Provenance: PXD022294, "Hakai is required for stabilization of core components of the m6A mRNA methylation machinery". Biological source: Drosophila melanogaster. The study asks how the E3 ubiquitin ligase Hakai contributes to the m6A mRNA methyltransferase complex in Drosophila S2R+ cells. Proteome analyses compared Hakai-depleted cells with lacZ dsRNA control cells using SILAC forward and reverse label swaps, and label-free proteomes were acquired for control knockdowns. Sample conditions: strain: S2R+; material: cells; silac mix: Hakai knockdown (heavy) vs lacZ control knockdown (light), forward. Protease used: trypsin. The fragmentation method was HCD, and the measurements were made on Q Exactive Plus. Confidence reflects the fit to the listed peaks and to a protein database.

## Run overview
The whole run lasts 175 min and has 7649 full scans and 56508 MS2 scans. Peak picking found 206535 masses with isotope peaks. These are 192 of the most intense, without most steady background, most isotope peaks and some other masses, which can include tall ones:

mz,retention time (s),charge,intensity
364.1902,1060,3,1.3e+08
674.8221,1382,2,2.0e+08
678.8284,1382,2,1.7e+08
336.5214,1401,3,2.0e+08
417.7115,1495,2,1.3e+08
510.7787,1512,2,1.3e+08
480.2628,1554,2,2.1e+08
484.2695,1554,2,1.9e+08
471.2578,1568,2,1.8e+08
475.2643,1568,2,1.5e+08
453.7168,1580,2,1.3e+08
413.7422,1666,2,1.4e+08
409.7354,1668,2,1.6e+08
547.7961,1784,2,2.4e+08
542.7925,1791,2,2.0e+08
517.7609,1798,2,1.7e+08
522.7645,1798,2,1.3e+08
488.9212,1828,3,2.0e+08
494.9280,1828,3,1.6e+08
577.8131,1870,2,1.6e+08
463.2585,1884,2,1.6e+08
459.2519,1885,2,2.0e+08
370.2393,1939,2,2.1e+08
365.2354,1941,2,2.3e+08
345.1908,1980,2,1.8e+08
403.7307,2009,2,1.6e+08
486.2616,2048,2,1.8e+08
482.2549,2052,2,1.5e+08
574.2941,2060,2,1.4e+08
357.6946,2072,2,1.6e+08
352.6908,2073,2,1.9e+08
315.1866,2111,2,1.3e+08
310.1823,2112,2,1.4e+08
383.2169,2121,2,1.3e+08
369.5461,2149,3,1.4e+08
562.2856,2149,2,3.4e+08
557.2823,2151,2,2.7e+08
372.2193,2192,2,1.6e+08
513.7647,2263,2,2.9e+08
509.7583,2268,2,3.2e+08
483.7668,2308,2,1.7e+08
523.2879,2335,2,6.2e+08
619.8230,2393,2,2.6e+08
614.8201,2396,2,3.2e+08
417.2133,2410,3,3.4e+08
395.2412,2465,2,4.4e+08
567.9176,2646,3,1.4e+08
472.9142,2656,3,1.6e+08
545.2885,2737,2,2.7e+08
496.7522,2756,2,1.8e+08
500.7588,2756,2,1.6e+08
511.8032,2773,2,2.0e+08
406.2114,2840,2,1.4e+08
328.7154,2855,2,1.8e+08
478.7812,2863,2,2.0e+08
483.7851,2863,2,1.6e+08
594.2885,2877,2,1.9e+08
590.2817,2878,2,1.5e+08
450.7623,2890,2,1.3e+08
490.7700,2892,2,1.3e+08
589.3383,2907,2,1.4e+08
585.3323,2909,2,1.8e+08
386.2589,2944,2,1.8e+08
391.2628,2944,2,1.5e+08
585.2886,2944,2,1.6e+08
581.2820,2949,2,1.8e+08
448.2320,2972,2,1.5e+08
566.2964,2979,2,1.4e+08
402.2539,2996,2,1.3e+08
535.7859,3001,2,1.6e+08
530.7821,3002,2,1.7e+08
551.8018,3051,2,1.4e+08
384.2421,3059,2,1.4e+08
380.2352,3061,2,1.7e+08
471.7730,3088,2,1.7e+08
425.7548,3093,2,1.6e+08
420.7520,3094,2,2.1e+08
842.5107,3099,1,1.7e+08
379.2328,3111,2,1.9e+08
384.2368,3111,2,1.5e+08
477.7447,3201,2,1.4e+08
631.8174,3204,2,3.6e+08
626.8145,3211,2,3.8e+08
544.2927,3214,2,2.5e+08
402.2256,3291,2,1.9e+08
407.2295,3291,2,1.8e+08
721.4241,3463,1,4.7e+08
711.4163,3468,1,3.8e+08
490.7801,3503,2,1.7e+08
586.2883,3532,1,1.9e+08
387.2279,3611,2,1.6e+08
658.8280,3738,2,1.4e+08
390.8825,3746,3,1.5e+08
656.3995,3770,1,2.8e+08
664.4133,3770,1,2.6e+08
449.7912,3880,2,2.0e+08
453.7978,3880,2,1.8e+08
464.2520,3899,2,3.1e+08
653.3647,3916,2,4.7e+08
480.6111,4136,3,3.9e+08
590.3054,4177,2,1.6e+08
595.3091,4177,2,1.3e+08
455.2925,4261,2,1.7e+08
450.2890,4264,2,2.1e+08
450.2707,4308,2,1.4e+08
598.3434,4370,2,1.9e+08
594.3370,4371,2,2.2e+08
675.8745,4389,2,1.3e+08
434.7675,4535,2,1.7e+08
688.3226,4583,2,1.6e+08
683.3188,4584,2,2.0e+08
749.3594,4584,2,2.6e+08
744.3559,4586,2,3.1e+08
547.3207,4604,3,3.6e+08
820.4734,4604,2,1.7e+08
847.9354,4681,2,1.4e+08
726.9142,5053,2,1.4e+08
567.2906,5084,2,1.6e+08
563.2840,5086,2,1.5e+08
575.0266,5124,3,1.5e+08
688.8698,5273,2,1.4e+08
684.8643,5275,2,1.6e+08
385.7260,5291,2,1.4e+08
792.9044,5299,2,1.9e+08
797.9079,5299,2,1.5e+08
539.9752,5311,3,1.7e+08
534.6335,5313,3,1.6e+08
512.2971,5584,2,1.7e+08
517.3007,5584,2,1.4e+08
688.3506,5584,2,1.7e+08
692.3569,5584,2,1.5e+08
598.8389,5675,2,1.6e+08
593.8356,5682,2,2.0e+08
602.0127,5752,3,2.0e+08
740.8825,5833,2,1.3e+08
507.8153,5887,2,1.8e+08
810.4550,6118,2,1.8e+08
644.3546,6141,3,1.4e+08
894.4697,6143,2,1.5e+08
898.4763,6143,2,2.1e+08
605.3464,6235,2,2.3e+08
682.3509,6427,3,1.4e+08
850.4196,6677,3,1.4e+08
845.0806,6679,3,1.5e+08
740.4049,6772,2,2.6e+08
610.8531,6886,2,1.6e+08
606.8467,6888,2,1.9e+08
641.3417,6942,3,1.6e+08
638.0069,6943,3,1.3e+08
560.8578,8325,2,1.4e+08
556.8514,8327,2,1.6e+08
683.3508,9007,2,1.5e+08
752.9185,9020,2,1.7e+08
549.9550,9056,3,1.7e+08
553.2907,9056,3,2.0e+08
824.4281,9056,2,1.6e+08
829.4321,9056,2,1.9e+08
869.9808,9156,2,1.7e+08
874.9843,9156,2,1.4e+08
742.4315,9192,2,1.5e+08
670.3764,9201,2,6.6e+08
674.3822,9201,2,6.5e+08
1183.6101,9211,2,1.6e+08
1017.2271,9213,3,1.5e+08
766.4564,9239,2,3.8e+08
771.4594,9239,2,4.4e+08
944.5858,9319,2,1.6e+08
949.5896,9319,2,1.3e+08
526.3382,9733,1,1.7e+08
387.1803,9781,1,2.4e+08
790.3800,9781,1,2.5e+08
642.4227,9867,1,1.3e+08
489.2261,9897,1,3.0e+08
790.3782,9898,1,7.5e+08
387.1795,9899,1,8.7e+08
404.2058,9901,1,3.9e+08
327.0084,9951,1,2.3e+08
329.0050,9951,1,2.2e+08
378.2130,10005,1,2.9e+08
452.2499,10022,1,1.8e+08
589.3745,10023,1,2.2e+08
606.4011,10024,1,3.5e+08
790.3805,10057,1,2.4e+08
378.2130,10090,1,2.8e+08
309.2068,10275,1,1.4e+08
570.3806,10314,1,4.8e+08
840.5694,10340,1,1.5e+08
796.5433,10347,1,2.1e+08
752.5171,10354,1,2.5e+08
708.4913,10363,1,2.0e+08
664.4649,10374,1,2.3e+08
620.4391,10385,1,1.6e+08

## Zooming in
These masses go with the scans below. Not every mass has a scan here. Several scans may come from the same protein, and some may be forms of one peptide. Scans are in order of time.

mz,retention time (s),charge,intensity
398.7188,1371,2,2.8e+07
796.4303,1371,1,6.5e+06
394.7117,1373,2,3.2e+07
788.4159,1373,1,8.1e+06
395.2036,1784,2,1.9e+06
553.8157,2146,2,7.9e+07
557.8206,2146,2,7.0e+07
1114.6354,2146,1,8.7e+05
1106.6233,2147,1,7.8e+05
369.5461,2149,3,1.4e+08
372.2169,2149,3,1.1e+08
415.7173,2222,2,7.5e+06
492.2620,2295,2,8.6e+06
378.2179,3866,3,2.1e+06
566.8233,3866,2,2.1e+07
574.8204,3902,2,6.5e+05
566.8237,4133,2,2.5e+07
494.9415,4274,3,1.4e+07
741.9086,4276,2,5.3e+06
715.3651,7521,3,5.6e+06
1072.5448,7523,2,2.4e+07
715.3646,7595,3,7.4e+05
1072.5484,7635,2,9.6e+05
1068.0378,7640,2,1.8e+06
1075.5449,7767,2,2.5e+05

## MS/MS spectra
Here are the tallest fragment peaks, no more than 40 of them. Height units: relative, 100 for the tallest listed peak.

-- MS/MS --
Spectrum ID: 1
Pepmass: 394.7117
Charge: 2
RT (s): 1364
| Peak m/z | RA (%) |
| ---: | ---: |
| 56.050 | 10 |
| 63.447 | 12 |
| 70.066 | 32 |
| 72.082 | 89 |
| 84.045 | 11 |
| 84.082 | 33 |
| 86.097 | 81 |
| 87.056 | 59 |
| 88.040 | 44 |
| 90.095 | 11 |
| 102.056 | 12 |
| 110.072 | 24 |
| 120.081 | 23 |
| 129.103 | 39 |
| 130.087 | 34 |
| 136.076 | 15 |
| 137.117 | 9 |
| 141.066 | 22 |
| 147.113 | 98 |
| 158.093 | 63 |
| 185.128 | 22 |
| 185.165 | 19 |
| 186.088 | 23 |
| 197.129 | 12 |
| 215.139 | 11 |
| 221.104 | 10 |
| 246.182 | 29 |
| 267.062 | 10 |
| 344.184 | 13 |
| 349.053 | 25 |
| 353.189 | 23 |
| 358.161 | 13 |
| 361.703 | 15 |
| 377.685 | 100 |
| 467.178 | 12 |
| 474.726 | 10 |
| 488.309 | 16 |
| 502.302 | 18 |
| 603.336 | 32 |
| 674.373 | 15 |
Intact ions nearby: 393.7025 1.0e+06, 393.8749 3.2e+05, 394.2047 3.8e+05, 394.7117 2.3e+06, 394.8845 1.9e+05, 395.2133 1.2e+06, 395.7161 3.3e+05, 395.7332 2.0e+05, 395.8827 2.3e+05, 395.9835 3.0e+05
Peak annotations: 147.113 y1 +K, 246.182 y2 +V, 488.309 y4 +EL, 603.336 y5 +D, 674.373 y6 +A, 186.088 b2 +NA, 129.103 y1-H2O, 130.087 y1-NH3, 87.056 a1, 158.093 a2, 358.161 int DEL, 72.082 immonium V, 84.045 immonium E-H2O, 84.082 immonium K-NH3, 86.097 immonium L/I, 88.040 immonium D, 102.056 immonium E
Candidates:
* NADELVK: 99%
From: T-complex protein 1 subunit alpha (CCT1, P12613)

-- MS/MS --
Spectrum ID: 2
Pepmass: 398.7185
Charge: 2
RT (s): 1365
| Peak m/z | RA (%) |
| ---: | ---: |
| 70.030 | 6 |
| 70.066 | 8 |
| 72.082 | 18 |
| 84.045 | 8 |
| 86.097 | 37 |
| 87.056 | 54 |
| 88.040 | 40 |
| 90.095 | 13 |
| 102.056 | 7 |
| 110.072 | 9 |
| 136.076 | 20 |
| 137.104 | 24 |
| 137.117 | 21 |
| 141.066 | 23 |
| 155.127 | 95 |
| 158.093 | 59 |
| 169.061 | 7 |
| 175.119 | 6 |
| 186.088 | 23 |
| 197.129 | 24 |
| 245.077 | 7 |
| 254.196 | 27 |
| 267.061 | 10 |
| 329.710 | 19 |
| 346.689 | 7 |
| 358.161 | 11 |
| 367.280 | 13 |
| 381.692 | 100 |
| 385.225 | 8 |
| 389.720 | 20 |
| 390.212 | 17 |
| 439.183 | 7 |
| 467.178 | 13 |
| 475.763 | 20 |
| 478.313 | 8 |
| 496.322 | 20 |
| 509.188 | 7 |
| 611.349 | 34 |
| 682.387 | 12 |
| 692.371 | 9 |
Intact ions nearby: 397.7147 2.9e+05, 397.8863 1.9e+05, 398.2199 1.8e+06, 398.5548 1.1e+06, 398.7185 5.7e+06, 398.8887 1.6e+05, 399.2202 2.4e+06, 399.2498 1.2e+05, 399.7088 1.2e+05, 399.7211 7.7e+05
Compared with scan 1, the neutral mass is about 8.01 Da heavier. The peaks in common include that scan's b2. Moved by the same mass: scan 1's y1 to 155.127, y2 to 254.196, y4 to 496.322, y5 to 611.349, y6 to 682.387.
Peak annotations: 155.127 y1 +K(+8), 254.196 y2 +V, 367.280 y3 +L, 496.322 y4 +E, 611.349 y5 +D, 682.387 y6 +A, 186.088 b2 +NA, 137.117 y1-H2O, 478.313 y4-H2O, 169.061 b2-NH3, 87.056 a1, 158.093 a2, 245.077 int DE, 358.161 int DEL, 72.082 immonium V, 84.045 immonium E-H2O, 86.097 immonium L/I, 88.040 immonium D, 102.056 immonium E
Candidates:
* NADELVK(+8): 99%
From: T-complex protein 1 subunit alpha (CCT1, P12613)

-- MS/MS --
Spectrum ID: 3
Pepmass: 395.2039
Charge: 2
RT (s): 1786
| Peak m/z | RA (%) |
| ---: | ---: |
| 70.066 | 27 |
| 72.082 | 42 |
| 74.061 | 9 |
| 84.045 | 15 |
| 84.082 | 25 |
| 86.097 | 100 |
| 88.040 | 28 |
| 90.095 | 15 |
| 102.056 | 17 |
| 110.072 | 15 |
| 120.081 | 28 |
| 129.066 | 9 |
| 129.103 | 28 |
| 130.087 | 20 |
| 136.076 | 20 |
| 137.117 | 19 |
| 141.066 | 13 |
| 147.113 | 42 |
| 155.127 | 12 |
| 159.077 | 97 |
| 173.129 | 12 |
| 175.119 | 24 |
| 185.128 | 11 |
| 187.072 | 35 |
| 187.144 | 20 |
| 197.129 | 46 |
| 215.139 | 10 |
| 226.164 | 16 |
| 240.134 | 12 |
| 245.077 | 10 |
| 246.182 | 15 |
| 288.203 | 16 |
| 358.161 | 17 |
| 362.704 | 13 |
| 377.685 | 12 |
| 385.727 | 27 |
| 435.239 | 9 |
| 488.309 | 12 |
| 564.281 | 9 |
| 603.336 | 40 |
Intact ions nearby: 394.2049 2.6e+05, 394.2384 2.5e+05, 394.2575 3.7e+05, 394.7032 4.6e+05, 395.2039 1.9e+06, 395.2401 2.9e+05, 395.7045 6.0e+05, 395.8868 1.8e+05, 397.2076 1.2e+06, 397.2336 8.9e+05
Against scan 1, the neutral mass is about 0.98 Da heavier. Shared peaks include scan 1's y1, y2, y4 and y5. Moved by the same mass: that scan's b2 to 187.072.
Peak annotations: 147.113 y1 +K, 246.182 y2 +V, 488.309 y4 +EL, 603.336 y5 +D, 187.072 b2 +N(deam)A, 129.103 y1-H2O, 130.087 y1-NH3, 88.040 a1, 159.077 a2, 245.077 int DE, 358.161 int DEL, 72.082 immonium V, 84.045 immonium E-H2O, 84.082 immonium K-NH3, 86.097 immonium L/I, 102.056 immonium E
Candidates:
* N(deam)ADELVK: 95%
From: T-complex protein 1 subunit alpha (CCT1, P12613)

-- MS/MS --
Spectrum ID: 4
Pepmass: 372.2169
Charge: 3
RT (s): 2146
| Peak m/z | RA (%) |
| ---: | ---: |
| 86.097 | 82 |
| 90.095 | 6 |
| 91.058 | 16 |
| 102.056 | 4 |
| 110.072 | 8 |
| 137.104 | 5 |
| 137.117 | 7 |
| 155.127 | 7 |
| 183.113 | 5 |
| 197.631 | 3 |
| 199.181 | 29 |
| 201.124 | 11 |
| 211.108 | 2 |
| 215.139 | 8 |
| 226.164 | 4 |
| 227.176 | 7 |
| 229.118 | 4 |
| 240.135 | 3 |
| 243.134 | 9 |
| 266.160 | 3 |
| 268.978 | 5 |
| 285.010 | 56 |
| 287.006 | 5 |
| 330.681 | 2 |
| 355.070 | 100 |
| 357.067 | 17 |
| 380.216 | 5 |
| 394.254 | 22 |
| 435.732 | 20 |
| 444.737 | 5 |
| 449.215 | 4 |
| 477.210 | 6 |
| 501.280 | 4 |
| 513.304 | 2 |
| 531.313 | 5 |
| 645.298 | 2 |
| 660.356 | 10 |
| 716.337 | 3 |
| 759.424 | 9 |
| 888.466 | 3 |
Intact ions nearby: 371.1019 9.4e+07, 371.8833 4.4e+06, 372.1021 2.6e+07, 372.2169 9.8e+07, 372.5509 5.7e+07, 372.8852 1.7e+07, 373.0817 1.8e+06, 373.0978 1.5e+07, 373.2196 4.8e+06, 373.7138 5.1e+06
Peak annotations: 155.127 y1 +K(+8), 226.164 y2 +A, 394.254 y4 +PA, 197.631 y4²⁺, 531.313 y5 +H, 266.160 y5²⁺, 660.356 y6 +E, 330.681 y6²⁺, 759.424 y7 +V, 380.216 y7²⁺, 888.466 y8 +E, 444.737 y8²⁺, 501.280 y9²⁺ +L, 227.176 b2 +LL, 137.117 y1-H2O, 435.732 y8-H2O²⁺, 199.181 a2, 201.124 int EV-CO, 211.108 int EV-H2O, 215.139 int LE-CO, 229.118 int EV, 240.135 int PAA, 243.134 int LE, 86.097 immonium L/I, 102.056 immonium E, 110.072 immonium H
Candidates:
* LLEVEHPAAK(+8): 99%
From: T-complex protein 1 subunit alpha (CCT1, P12613)

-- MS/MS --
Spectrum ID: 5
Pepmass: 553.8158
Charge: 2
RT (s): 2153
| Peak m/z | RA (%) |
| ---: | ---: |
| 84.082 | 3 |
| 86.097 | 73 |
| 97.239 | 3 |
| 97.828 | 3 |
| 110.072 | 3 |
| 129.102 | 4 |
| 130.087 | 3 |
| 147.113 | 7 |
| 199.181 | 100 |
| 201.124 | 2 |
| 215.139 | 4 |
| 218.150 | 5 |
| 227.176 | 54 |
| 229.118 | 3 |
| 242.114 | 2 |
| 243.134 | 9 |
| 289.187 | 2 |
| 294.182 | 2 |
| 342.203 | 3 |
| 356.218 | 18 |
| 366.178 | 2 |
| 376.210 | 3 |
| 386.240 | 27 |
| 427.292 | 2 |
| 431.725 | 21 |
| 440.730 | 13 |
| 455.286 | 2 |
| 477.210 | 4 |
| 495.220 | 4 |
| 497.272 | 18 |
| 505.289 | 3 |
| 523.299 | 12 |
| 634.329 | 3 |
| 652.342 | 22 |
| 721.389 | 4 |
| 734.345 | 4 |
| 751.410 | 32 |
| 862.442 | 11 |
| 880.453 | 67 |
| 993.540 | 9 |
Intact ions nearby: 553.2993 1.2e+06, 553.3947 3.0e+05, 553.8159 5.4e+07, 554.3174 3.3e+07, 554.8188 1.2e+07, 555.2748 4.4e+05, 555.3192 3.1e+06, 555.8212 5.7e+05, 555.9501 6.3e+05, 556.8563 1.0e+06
Relative to scan 4, the neutral mass is about 8.01 Da lighter. Recurring here: that scan's b2. Shifted by that mass: scan 4's y1 to 147.113, y2 to 218.150, y4 to 386.240, y5 to 523.299, y6 to 652.342.
Peak annotations: 147.113 y1 +K, 218.150 y2 +A, 289.187 y3 +A, 386.240 y4 +P, 523.299 y5 +H, 652.342 y6 +E, 751.410 y7 +V, 376.210 y7²⁺, 880.453 y8 +E, 440.730 y8²⁺, 993.540 y9 +L, 497.272 y9²⁺, 227.176 b2 +LL, 356.218 b3 +E, 455.286 b4 +V, 721.389 b6 +EH, 129.102 y1-H2O, 130.087 y1-NH3, 201.124 y2-NH3, 634.329 y6-H2O, 862.442 y8-H2O, 431.725 y8-H2O²⁺, 199.181 a2, 427.292 a4, 215.139 int LE-CO, 229.118 int EV, 243.134 int LE, 342.203 int LEV, 366.178 int VEH, 495.220 int EVEH, 84.082 immonium K-NH3, 86.097 immonium L/I, 110.072 immonium H
Candidates:
* LLEVEHPAAK: 99%
From: T-complex protein 1 subunit alpha (CCT1, P12613)

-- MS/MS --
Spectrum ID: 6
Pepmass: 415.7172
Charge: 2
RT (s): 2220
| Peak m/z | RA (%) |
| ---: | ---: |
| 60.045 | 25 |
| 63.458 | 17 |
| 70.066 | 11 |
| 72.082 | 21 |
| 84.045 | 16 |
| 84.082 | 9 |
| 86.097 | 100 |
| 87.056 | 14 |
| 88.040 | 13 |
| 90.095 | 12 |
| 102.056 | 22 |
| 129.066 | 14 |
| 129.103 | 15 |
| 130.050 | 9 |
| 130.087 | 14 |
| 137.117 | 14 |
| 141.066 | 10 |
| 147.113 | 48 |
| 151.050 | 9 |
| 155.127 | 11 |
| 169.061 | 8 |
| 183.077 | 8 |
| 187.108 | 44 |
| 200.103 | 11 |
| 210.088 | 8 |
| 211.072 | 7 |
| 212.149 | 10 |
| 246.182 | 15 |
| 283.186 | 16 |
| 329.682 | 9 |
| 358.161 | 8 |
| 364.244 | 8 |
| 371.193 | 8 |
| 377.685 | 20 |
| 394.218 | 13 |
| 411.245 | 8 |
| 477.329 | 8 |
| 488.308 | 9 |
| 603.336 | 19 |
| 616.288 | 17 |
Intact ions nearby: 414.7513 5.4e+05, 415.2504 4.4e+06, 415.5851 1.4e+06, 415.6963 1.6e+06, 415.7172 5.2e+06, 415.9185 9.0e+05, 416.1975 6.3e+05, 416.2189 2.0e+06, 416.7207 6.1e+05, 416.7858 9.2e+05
Against scan 1, the neutral mass is about 42.01 Da heavier. Recurring here: scan 1's y1, y2, y4 and y5.
Peak annotations: 147.113 y1 +K, 246.182 y2 +V, 488.308 y4 +EL, 603.336 y5 +D, 129.103 y1-H2O, 130.087 y1-NH3, 210.088 b2-H2O, 211.072 b2-NH3, 129.066 a1, 200.103 a2, 358.161 int DEL, 72.082 immonium V, 84.045 immonium E-H2O, 84.082 immonium K-NH3, 86.097 immonium L/I, 87.056 immonium N, 88.040 immonium D, 102.056 immonium E
Candidates:
* (ac)-NADELVK: 80%
From: T-complex protein 1 subunit alpha (CCT1, P12613), if the peptide is right

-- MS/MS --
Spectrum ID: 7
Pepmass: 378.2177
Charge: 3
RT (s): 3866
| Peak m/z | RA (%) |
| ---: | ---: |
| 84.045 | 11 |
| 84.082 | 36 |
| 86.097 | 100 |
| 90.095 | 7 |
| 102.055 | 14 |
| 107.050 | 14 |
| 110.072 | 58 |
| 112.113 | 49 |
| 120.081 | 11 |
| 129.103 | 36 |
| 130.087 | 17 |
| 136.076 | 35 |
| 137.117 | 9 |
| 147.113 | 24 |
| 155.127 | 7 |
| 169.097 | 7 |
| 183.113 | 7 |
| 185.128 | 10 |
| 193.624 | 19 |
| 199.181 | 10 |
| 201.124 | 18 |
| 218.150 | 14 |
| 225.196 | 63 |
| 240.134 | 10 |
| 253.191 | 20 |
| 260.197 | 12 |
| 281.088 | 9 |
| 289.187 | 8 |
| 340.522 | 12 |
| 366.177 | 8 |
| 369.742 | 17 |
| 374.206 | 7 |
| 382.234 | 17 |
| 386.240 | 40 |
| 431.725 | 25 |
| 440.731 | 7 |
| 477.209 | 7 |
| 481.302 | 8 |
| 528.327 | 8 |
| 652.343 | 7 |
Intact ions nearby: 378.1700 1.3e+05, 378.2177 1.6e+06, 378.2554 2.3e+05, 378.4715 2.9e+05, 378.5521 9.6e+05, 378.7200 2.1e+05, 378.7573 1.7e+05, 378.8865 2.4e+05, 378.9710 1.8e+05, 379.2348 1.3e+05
Compared with scan 5, this peptide measures about 26.01 Da heavier. Shared peaks include that scan's y1, y2, y3, y4, y6 and y8²⁺. Shifted by that mass: that scan's b2 to 253.191, b3 to 382.234, b4 to 481.302.
Peak annotations: 147.113 y1 +K, 218.150 y2 +A, 289.187 y3 +A, 386.240 y4 +P, 193.624 y4²⁺, 652.343 y6 +EH, 440.731 y8²⁺ +EV, 253.191 b2 +(+26)-LL, 382.234 b3 +E, 481.302 b4 +V, 374.206 b6²⁺ +EH, 129.103 y1-H2O, 130.087 y1-NH3, 201.124 y2-NH3, 431.725 y8-H2O²⁺, 112.113 a1, 225.196 a2, 169.097 int PA, 240.134 int PAA, 366.177 int VEH, 84.045 immonium E-H2O, 84.082 immonium K-NH3, 86.097 immonium L/I, 102.055 immonium E, 110.072 immonium H
Candidates:
* (+26)-LLEVEHPAAK: 85%
From: T-complex protein 1 subunit alpha (CCT1, P12613)

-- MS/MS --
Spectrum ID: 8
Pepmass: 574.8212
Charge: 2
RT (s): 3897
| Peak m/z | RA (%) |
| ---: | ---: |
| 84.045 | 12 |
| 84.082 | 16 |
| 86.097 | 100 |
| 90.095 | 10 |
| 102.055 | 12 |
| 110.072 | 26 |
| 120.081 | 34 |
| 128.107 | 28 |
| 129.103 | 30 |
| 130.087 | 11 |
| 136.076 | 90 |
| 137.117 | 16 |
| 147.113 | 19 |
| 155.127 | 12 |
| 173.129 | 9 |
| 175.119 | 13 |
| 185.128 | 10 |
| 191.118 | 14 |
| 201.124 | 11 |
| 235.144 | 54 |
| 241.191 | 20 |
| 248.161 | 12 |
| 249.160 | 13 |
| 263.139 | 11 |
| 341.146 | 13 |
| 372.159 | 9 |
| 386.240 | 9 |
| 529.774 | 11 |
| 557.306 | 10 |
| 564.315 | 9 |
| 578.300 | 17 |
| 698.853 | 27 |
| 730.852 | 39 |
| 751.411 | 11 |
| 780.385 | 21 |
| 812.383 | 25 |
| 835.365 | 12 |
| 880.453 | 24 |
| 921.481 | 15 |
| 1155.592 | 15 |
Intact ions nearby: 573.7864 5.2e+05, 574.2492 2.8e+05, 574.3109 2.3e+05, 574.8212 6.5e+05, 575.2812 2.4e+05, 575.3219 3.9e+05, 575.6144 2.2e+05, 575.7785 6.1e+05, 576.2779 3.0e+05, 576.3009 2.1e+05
Peak annotations: 147.113 y1 +K, 386.240 y4 +PAA, 751.411 y7 +VEH, 880.453 y8 +E, 129.103 y1-H2O, 130.087 y1-NH3, 201.124 y2-NH3, 128.107 a1, 241.191 a2, 84.045 immonium E-H2O, 84.082 immonium K-NH3, 86.097 immonium L/I, 102.055 immonium E, 110.072 immonium H
Candidates:
* (ac)-LLEVEHPAAK: 40%
From: T-complex protein 1 subunit alpha (CCT1, P12613), if the peptide is right

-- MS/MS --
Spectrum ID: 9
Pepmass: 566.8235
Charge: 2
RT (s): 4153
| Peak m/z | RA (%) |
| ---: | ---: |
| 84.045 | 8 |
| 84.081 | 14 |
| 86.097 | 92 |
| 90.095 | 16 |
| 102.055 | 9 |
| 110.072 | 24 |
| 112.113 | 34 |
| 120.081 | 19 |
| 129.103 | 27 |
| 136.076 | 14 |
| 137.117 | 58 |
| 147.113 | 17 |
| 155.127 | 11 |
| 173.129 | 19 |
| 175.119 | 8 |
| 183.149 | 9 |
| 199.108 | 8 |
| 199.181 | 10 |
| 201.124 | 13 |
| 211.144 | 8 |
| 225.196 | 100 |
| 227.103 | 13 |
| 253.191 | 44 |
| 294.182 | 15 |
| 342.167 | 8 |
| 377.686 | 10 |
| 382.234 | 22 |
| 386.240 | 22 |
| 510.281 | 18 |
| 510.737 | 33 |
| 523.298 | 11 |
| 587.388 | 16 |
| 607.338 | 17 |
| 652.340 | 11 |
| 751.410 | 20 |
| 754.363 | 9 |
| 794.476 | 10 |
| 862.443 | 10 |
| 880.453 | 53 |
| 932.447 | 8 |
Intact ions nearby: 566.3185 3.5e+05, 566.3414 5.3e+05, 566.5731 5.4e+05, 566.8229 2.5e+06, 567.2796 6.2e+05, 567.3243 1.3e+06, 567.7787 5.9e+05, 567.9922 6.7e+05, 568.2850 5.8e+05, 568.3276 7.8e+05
Peak annotations: 147.113 y1 +K, 386.240 y4 +PAA, 523.298 y5 +H, 652.340 y6 +E, 751.410 y7 +V, 880.453 y8 +E, 253.191 b2 +(+26)-LL, 382.234 b3 +E, 129.103 y1-H2O, 201.124 y2-NH3, 862.443 y8-H2O, 112.113 a1, 225.196 a2, 84.045 immonium E-H2O, 84.081 immonium K-NH3, 86.097 immonium L/I, 102.055 immonium E, 110.072 immonium H
Candidates:
* (+26)-LLEVEHPAAK: 35%
From: T-complex protein 1 subunit alpha (CCT1, P12613), if the peptide is right

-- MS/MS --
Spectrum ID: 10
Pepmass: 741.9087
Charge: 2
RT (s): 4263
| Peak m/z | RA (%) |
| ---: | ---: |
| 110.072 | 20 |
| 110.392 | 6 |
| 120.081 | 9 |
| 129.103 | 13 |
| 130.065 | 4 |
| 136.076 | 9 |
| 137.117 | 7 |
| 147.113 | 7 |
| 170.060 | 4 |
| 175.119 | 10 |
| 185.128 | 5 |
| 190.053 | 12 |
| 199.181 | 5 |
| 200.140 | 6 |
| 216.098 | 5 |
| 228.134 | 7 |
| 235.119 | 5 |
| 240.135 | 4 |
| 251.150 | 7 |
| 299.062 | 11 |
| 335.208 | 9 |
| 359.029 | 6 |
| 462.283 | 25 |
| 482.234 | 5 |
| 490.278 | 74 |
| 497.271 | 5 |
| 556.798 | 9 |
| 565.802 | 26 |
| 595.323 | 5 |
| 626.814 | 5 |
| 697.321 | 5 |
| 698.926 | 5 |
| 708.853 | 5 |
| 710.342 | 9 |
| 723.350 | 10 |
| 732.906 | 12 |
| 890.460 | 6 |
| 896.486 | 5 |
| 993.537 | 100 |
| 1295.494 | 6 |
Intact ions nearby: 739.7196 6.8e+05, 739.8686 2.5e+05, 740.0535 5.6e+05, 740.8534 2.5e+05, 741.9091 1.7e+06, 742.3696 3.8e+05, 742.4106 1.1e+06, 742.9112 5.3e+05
Peak annotations: 175.119 y1 +R, 482.234 y4 +SGY, 595.323 y5 +I, 896.486 y8 +TSI, 993.537 y9 +P, 497.271 y9²⁺, 565.802 y10²⁺ +H, 240.135 b2 +(pyro)-QK, 490.278 b4 +IH, 556.798 y10-H2O²⁺, 335.208 b3-H2O, 462.283 a4, 732.906 precursor-H2O²⁺, 235.119 int HP, 251.150 int IH, 110.072 immonium H, 136.076 immonium Y
Candidates:
* (pyro)-QKIHPTSIISGYR: 99%
From: T-complex protein 1 subunit alpha (CCT1, P12613)

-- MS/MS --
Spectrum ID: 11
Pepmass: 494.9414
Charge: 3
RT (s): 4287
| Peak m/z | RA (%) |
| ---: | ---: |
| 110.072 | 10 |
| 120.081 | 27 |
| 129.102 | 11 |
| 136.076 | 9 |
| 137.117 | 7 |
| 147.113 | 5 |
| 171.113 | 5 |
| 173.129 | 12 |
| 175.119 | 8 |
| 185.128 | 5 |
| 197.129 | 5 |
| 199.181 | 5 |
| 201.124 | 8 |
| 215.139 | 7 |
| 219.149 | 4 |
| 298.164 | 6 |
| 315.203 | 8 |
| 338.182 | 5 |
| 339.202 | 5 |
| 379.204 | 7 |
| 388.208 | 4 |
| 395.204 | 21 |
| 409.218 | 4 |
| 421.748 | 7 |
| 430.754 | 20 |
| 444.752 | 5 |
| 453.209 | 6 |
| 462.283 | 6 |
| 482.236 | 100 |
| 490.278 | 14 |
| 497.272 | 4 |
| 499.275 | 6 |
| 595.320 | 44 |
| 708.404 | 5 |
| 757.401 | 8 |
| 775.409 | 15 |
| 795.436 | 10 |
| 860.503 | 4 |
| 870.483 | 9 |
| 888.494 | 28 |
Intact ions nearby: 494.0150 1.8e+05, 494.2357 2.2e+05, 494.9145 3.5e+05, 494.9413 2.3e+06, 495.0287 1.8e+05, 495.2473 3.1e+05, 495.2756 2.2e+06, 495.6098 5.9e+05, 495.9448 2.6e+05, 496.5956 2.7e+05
The same neutral mass as scan 10, in a different charge state and at about the same time. The peaks in common include that scan's b4, y1, y4, y5 and y9²⁺.
Peak annotations: 175.119 y1 +R, 338.182 y2 +Y, 395.204 y3 +G, 482.236 y4 +S, 595.320 y5 +I, 298.164 y5²⁺, 708.404 y6 +I, 795.436 y7 +S, 497.272 y9²⁺ +PT, 490.278 b4, 775.409 b7 +PTS, 388.208 b7²⁺, 888.494 b8 +I, 444.752 b8²⁺, 757.401 b7-H2O, 379.204 b7-H2O²⁺, 870.483 b8-H2O, 462.283 a4, 860.503 a8, 173.129 int SI-CO, 201.124 int SI, 110.072 immonium H, 136.076 immonium Y
Candidates:
* (pyro)-QKIHPTSIISGYR: 99%
From: T-complex protein 1 subunit alpha (CCT1, P12613)

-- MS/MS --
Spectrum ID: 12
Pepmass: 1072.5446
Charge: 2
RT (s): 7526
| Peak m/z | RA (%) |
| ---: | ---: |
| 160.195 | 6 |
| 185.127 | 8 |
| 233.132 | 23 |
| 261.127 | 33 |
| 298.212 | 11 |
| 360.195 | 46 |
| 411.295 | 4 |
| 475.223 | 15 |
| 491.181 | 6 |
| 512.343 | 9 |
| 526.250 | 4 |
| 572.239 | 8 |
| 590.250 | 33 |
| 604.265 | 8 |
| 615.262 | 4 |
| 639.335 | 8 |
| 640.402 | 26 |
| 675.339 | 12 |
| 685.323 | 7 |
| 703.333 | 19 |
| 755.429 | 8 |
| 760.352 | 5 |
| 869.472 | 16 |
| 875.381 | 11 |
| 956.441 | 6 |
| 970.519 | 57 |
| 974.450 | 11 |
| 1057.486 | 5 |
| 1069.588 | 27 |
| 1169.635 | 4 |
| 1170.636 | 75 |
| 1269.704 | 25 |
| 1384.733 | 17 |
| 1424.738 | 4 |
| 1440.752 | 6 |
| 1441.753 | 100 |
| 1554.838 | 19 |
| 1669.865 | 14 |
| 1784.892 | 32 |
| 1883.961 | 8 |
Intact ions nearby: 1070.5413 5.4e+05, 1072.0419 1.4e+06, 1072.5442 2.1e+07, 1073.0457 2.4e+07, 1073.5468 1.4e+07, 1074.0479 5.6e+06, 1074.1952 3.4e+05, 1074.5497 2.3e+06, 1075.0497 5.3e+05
Peak annotations: 185.127 y1 +R(+10), 298.212 y2 +L, 411.295 y3 +I, 512.343 y4 +T, 640.402 y6 +GA, 755.429 y7 +D, 869.472 y8 +N, 970.519 y9 +T, 1069.588 y10 +V, 1170.636 y11 +T, 1269.704 y12 +V, 1384.733 y13 +D, 1441.753 y14 +G, 1554.838 y15 +I, 1669.865 y16 +D, 1784.892 y17 +D, 1883.961 y18 +V, 261.127 b2 +M(ox)L, 360.195 b3 +V, 475.223 b4 +D, 590.250 b5 +D, 703.333 b6 +I, 760.352 b7 +G, 875.381 b8 +D, 974.450 b9 +V, 1424.738 y14-NH3, 526.250 b5-CH4SO, 572.239 b5-H2O, 639.335 b6-CH4SO, 685.323 b6-H2O, 956.441 b9-H2O, 1057.486 b10-H2O, 233.132 a2, 675.339 a6
Candidates:
* M(ox)LVDDIGDVTVTNDGATILR(+10): 99%
From: T-complex protein 1 subunit alpha (CCT1, P12613)

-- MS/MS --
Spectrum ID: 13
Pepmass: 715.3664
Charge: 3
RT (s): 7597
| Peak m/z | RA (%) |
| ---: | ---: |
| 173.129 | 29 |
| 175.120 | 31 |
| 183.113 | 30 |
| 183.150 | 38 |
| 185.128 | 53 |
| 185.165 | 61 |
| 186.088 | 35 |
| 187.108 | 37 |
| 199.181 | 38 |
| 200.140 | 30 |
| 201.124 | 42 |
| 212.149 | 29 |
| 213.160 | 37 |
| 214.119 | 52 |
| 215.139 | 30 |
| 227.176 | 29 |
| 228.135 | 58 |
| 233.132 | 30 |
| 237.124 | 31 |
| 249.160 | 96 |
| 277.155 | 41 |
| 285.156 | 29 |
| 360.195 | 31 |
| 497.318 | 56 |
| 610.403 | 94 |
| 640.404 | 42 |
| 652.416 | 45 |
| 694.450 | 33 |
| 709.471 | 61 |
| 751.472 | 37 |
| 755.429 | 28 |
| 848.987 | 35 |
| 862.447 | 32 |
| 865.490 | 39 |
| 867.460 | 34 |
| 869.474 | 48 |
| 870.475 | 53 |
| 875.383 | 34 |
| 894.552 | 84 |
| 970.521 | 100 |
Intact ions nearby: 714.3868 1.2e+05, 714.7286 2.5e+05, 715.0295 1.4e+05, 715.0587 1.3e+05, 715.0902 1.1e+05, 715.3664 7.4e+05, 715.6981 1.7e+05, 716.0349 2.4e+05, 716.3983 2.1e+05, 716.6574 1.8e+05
Same neutral mass as scan 12, in a different charge state. Recurring here: that scan's b3, b8, y1, y6, y7, y8 and y9.
Peak annotations: 185.128 y1 +R(+10), 640.404 y6, 755.429 y7 +D, 869.474 y8 +N, 970.521 y9 +T, 360.195 b3 +M(ox)LV, 875.383 b8, 233.132 a2, 870.475 y8 13C
Candidates:
* M(ox)LVDDIGDVTVTNDGATILR(+10): 90%
From: T-complex protein 1 subunit alpha (CCT1, P12613)

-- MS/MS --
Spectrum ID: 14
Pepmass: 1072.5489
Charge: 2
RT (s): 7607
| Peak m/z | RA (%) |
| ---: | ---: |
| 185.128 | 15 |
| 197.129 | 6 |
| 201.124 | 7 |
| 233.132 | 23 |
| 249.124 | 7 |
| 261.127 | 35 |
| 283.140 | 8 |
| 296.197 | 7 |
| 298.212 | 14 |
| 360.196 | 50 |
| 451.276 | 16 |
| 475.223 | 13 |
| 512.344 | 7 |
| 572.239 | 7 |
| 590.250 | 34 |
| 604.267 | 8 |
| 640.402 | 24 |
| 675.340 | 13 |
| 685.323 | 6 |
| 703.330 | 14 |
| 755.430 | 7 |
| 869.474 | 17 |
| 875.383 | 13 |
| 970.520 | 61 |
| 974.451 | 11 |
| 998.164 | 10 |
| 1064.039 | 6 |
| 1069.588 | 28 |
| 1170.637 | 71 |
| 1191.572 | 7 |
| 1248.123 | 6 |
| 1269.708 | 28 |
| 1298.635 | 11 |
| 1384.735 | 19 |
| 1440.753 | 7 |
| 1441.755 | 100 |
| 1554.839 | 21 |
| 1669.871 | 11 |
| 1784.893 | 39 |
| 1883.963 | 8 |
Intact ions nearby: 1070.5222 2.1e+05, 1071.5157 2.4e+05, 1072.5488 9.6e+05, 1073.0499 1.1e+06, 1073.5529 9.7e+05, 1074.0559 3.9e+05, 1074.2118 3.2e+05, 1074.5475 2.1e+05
Same neutral mass as scan 13, at another charge and at about the same time. Shared peaks include that scan's b3, b8, y1, y6, y7, y8 and y9.
Peak annotations: 185.128 y1 +R(+10), 298.212 y2 +L, 512.344 y4 +TI, 640.402 y6 +GA, 755.430 y7 +D, 869.474 y8 +N, 970.520 y9 +T, 1069.588 y10 +V, 1170.637 y11 +T, 1269.708 y12 +V, 1384.735 y13 +D, 1441.755 y14 +G, 1554.839 y15 +I, 1669.871 y16 +D, 1784.893 y17 +D, 1883.963 y18 +V, 261.127 b2 +M(ox)L, 360.196 b3 +V, 475.223 b4 +D, 590.250 b5 +D, 703.330 b6 +I, 875.383 b8 +GD, 974.451 b9 +V, 197.129 b2-CH4SO, 296.197 b3-CH4SO, 572.239 b5-H2O, 685.323 b6-H2O, 233.132 a2, 675.340 a6, 1064.039 precursor-NH3²⁺, 201.124 int VT
Candidates:
* M(ox)LVDDIGDVTVTNDGATILR(+10): 99%
From: T-complex protein 1 subunit alpha (CCT1, P12613)

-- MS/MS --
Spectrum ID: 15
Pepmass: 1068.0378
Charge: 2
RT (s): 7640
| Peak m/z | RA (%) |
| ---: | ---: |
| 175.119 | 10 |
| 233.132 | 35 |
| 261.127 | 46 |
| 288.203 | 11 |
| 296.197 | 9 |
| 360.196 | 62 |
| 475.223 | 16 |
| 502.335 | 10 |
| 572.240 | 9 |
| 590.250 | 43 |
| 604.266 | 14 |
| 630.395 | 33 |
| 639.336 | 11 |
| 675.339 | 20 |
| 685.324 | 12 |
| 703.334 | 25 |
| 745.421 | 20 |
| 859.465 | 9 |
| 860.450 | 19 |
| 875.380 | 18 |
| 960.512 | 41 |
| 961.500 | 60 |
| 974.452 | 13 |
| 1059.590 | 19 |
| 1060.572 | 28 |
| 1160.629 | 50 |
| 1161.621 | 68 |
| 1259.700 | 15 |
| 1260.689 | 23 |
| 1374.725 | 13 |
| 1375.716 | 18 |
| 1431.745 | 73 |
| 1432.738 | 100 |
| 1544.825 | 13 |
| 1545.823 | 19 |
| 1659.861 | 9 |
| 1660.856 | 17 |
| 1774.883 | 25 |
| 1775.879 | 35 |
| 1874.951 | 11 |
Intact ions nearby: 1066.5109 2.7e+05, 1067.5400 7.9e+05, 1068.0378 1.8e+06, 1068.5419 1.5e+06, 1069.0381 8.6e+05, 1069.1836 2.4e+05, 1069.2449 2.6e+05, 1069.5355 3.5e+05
Peak annotations: 175.119 y1 +R, 288.203 y2 +L, 502.335 y4 +TI, 630.395 y6 +GA, 745.421 y7 +D, 859.465 y8 +N, 960.512 y9 +T, 1059.590 y10 +V, 1160.629 y11 +T, 1259.700 y12 +V, 1374.725 y13 +D, 1431.745 y14 +G, 1544.825 y15 +I, 1659.861 y16 +D, 1774.883 y17 +D, 261.127 b2 +M(ox)L, 360.196 b3 +V, 475.223 b4 +D, 590.250 b5 +D, 703.334 b6 +I, 875.380 b8 +GD, 974.452 b9 +V, 296.197 b3-CH4SO, 572.240 b5-H2O, 639.336 b6-CH4SO, 685.324 b6-H2O, 233.132 a2, 675.339 a6, 1432.738 y14 13C, 1545.823 y15 13C, 1660.856 y16 13C, 1775.879 y17 13C
Candidates:
* M(ox)LVDDIGDVTVTNDGATILR picked at isotope +1: 85%
* M(ox)LVDDIGDVTVTN(deam)DGATILR: 5%
From: T-complex protein 1 subunit alpha (CCT1, P12613)

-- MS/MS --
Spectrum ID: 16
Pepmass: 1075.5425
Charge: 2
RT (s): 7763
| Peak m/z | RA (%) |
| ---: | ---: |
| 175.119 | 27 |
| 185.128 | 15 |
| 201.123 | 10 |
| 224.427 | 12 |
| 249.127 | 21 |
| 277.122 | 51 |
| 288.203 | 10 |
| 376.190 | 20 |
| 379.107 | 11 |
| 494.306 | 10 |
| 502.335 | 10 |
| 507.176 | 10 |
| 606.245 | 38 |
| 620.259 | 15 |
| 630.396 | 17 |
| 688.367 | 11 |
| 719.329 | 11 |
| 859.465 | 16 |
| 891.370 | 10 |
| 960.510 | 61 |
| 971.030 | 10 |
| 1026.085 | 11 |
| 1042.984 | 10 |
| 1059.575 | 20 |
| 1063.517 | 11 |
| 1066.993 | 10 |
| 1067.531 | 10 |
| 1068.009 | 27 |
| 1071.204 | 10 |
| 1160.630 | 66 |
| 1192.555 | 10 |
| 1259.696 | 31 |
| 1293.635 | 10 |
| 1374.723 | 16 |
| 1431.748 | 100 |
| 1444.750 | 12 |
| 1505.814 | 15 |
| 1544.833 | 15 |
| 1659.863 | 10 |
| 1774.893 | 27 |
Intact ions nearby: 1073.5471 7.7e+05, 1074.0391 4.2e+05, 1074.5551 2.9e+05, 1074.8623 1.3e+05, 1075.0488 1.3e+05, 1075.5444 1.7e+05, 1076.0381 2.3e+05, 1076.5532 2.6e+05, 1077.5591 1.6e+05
Peak annotations: 175.119 y1 +R, 288.203 y2 +L, 502.335 y4 +TI, 630.396 y6 +GA, 859.465 y8 +ND, 960.510 y9 +T, 1059.575 y10 +V, 1160.630 y11 +T, 1259.696 y12 +V, 1374.723 y13 +D, 1431.748 y14 +G, 1544.833 y15 +I, 1659.863 y16 +D, 1774.893 y17 +D, 277.122 b2 +M(diox)L, 376.190 b3 +V, 606.245 b5 +DD, 719.329 b6 +I, 891.370 b8 +GD, 249.127 a2, 201.123 int VT
Candidates:
* M(diox)LVDDIGDVTVTNDGATILR: 90%
From: T-complex protein 1 subunit alpha (CCT1, P12613)

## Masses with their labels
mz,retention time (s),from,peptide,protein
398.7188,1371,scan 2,NADELVK(+8),CCT1
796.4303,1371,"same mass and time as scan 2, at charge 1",NADELVK(+8),CCT1
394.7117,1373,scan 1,NADELVK,CCT1
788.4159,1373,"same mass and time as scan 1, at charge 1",NADELVK,CCT1
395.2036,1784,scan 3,N(deam)ADELVK,CCT1
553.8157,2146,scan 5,LLEVEHPAAK,CCT1
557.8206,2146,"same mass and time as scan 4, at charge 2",LLEVEHPAAK(+8),CCT1
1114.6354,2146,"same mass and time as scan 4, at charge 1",LLEVEHPAAK(+8),CCT1
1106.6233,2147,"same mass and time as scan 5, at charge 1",LLEVEHPAAK,CCT1
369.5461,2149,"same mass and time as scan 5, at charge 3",LLEVEHPAAK,CCT1
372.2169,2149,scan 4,LLEVEHPAAK(+8),CCT1
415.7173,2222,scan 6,(ac)-NADELVK (uncertain),"CCT1, if the peptide is right"
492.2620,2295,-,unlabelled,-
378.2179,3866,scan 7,(+26)-LLEVEHPAAK,CCT1
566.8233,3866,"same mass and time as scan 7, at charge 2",(+26)-LLEVEHPAAK,CCT1
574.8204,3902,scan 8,(ac)-LLEVEHPAAK (only a guess),"CCT1, if the peptide is right"
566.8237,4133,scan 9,(+26)-LLEVEHPAAK (only a guess),"CCT1, if the peptide is right"
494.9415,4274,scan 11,(pyro)-QKIHPTSIISGYR,CCT1
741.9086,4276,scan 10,(pyro)-QKIHPTSIISGYR,CCT1
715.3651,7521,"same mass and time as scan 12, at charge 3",M(ox)LVDDIGDVTVTNDGATILR(+10),CCT1
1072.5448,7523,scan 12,M(ox)LVDDIGDVTVTNDGATILR(+10),CCT1
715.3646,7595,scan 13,M(ox)LVDDIGDVTVTNDGATILR(+10),CCT1
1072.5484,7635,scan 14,M(ox)LVDDIGDVTVTNDGATILR(+10),CCT1
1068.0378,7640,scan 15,M(ox)LVDDIGDVTVTNDGATILR picked at isotope +1,CCT1
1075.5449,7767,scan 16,M(diox)LVDDIGDVTVTNDGATILR,CCT1

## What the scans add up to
- Scans 1, 2, 3, 4, 5, 7, 10, 11, 12, 13, 14, 15 and 16: 4 peptides of T-complex protein 1 subunit alpha (CCT1, P12613). These scans cover residues 47-76 and 106-125 of its 557 residues. Scans 6, 8 and 9 may belong here too.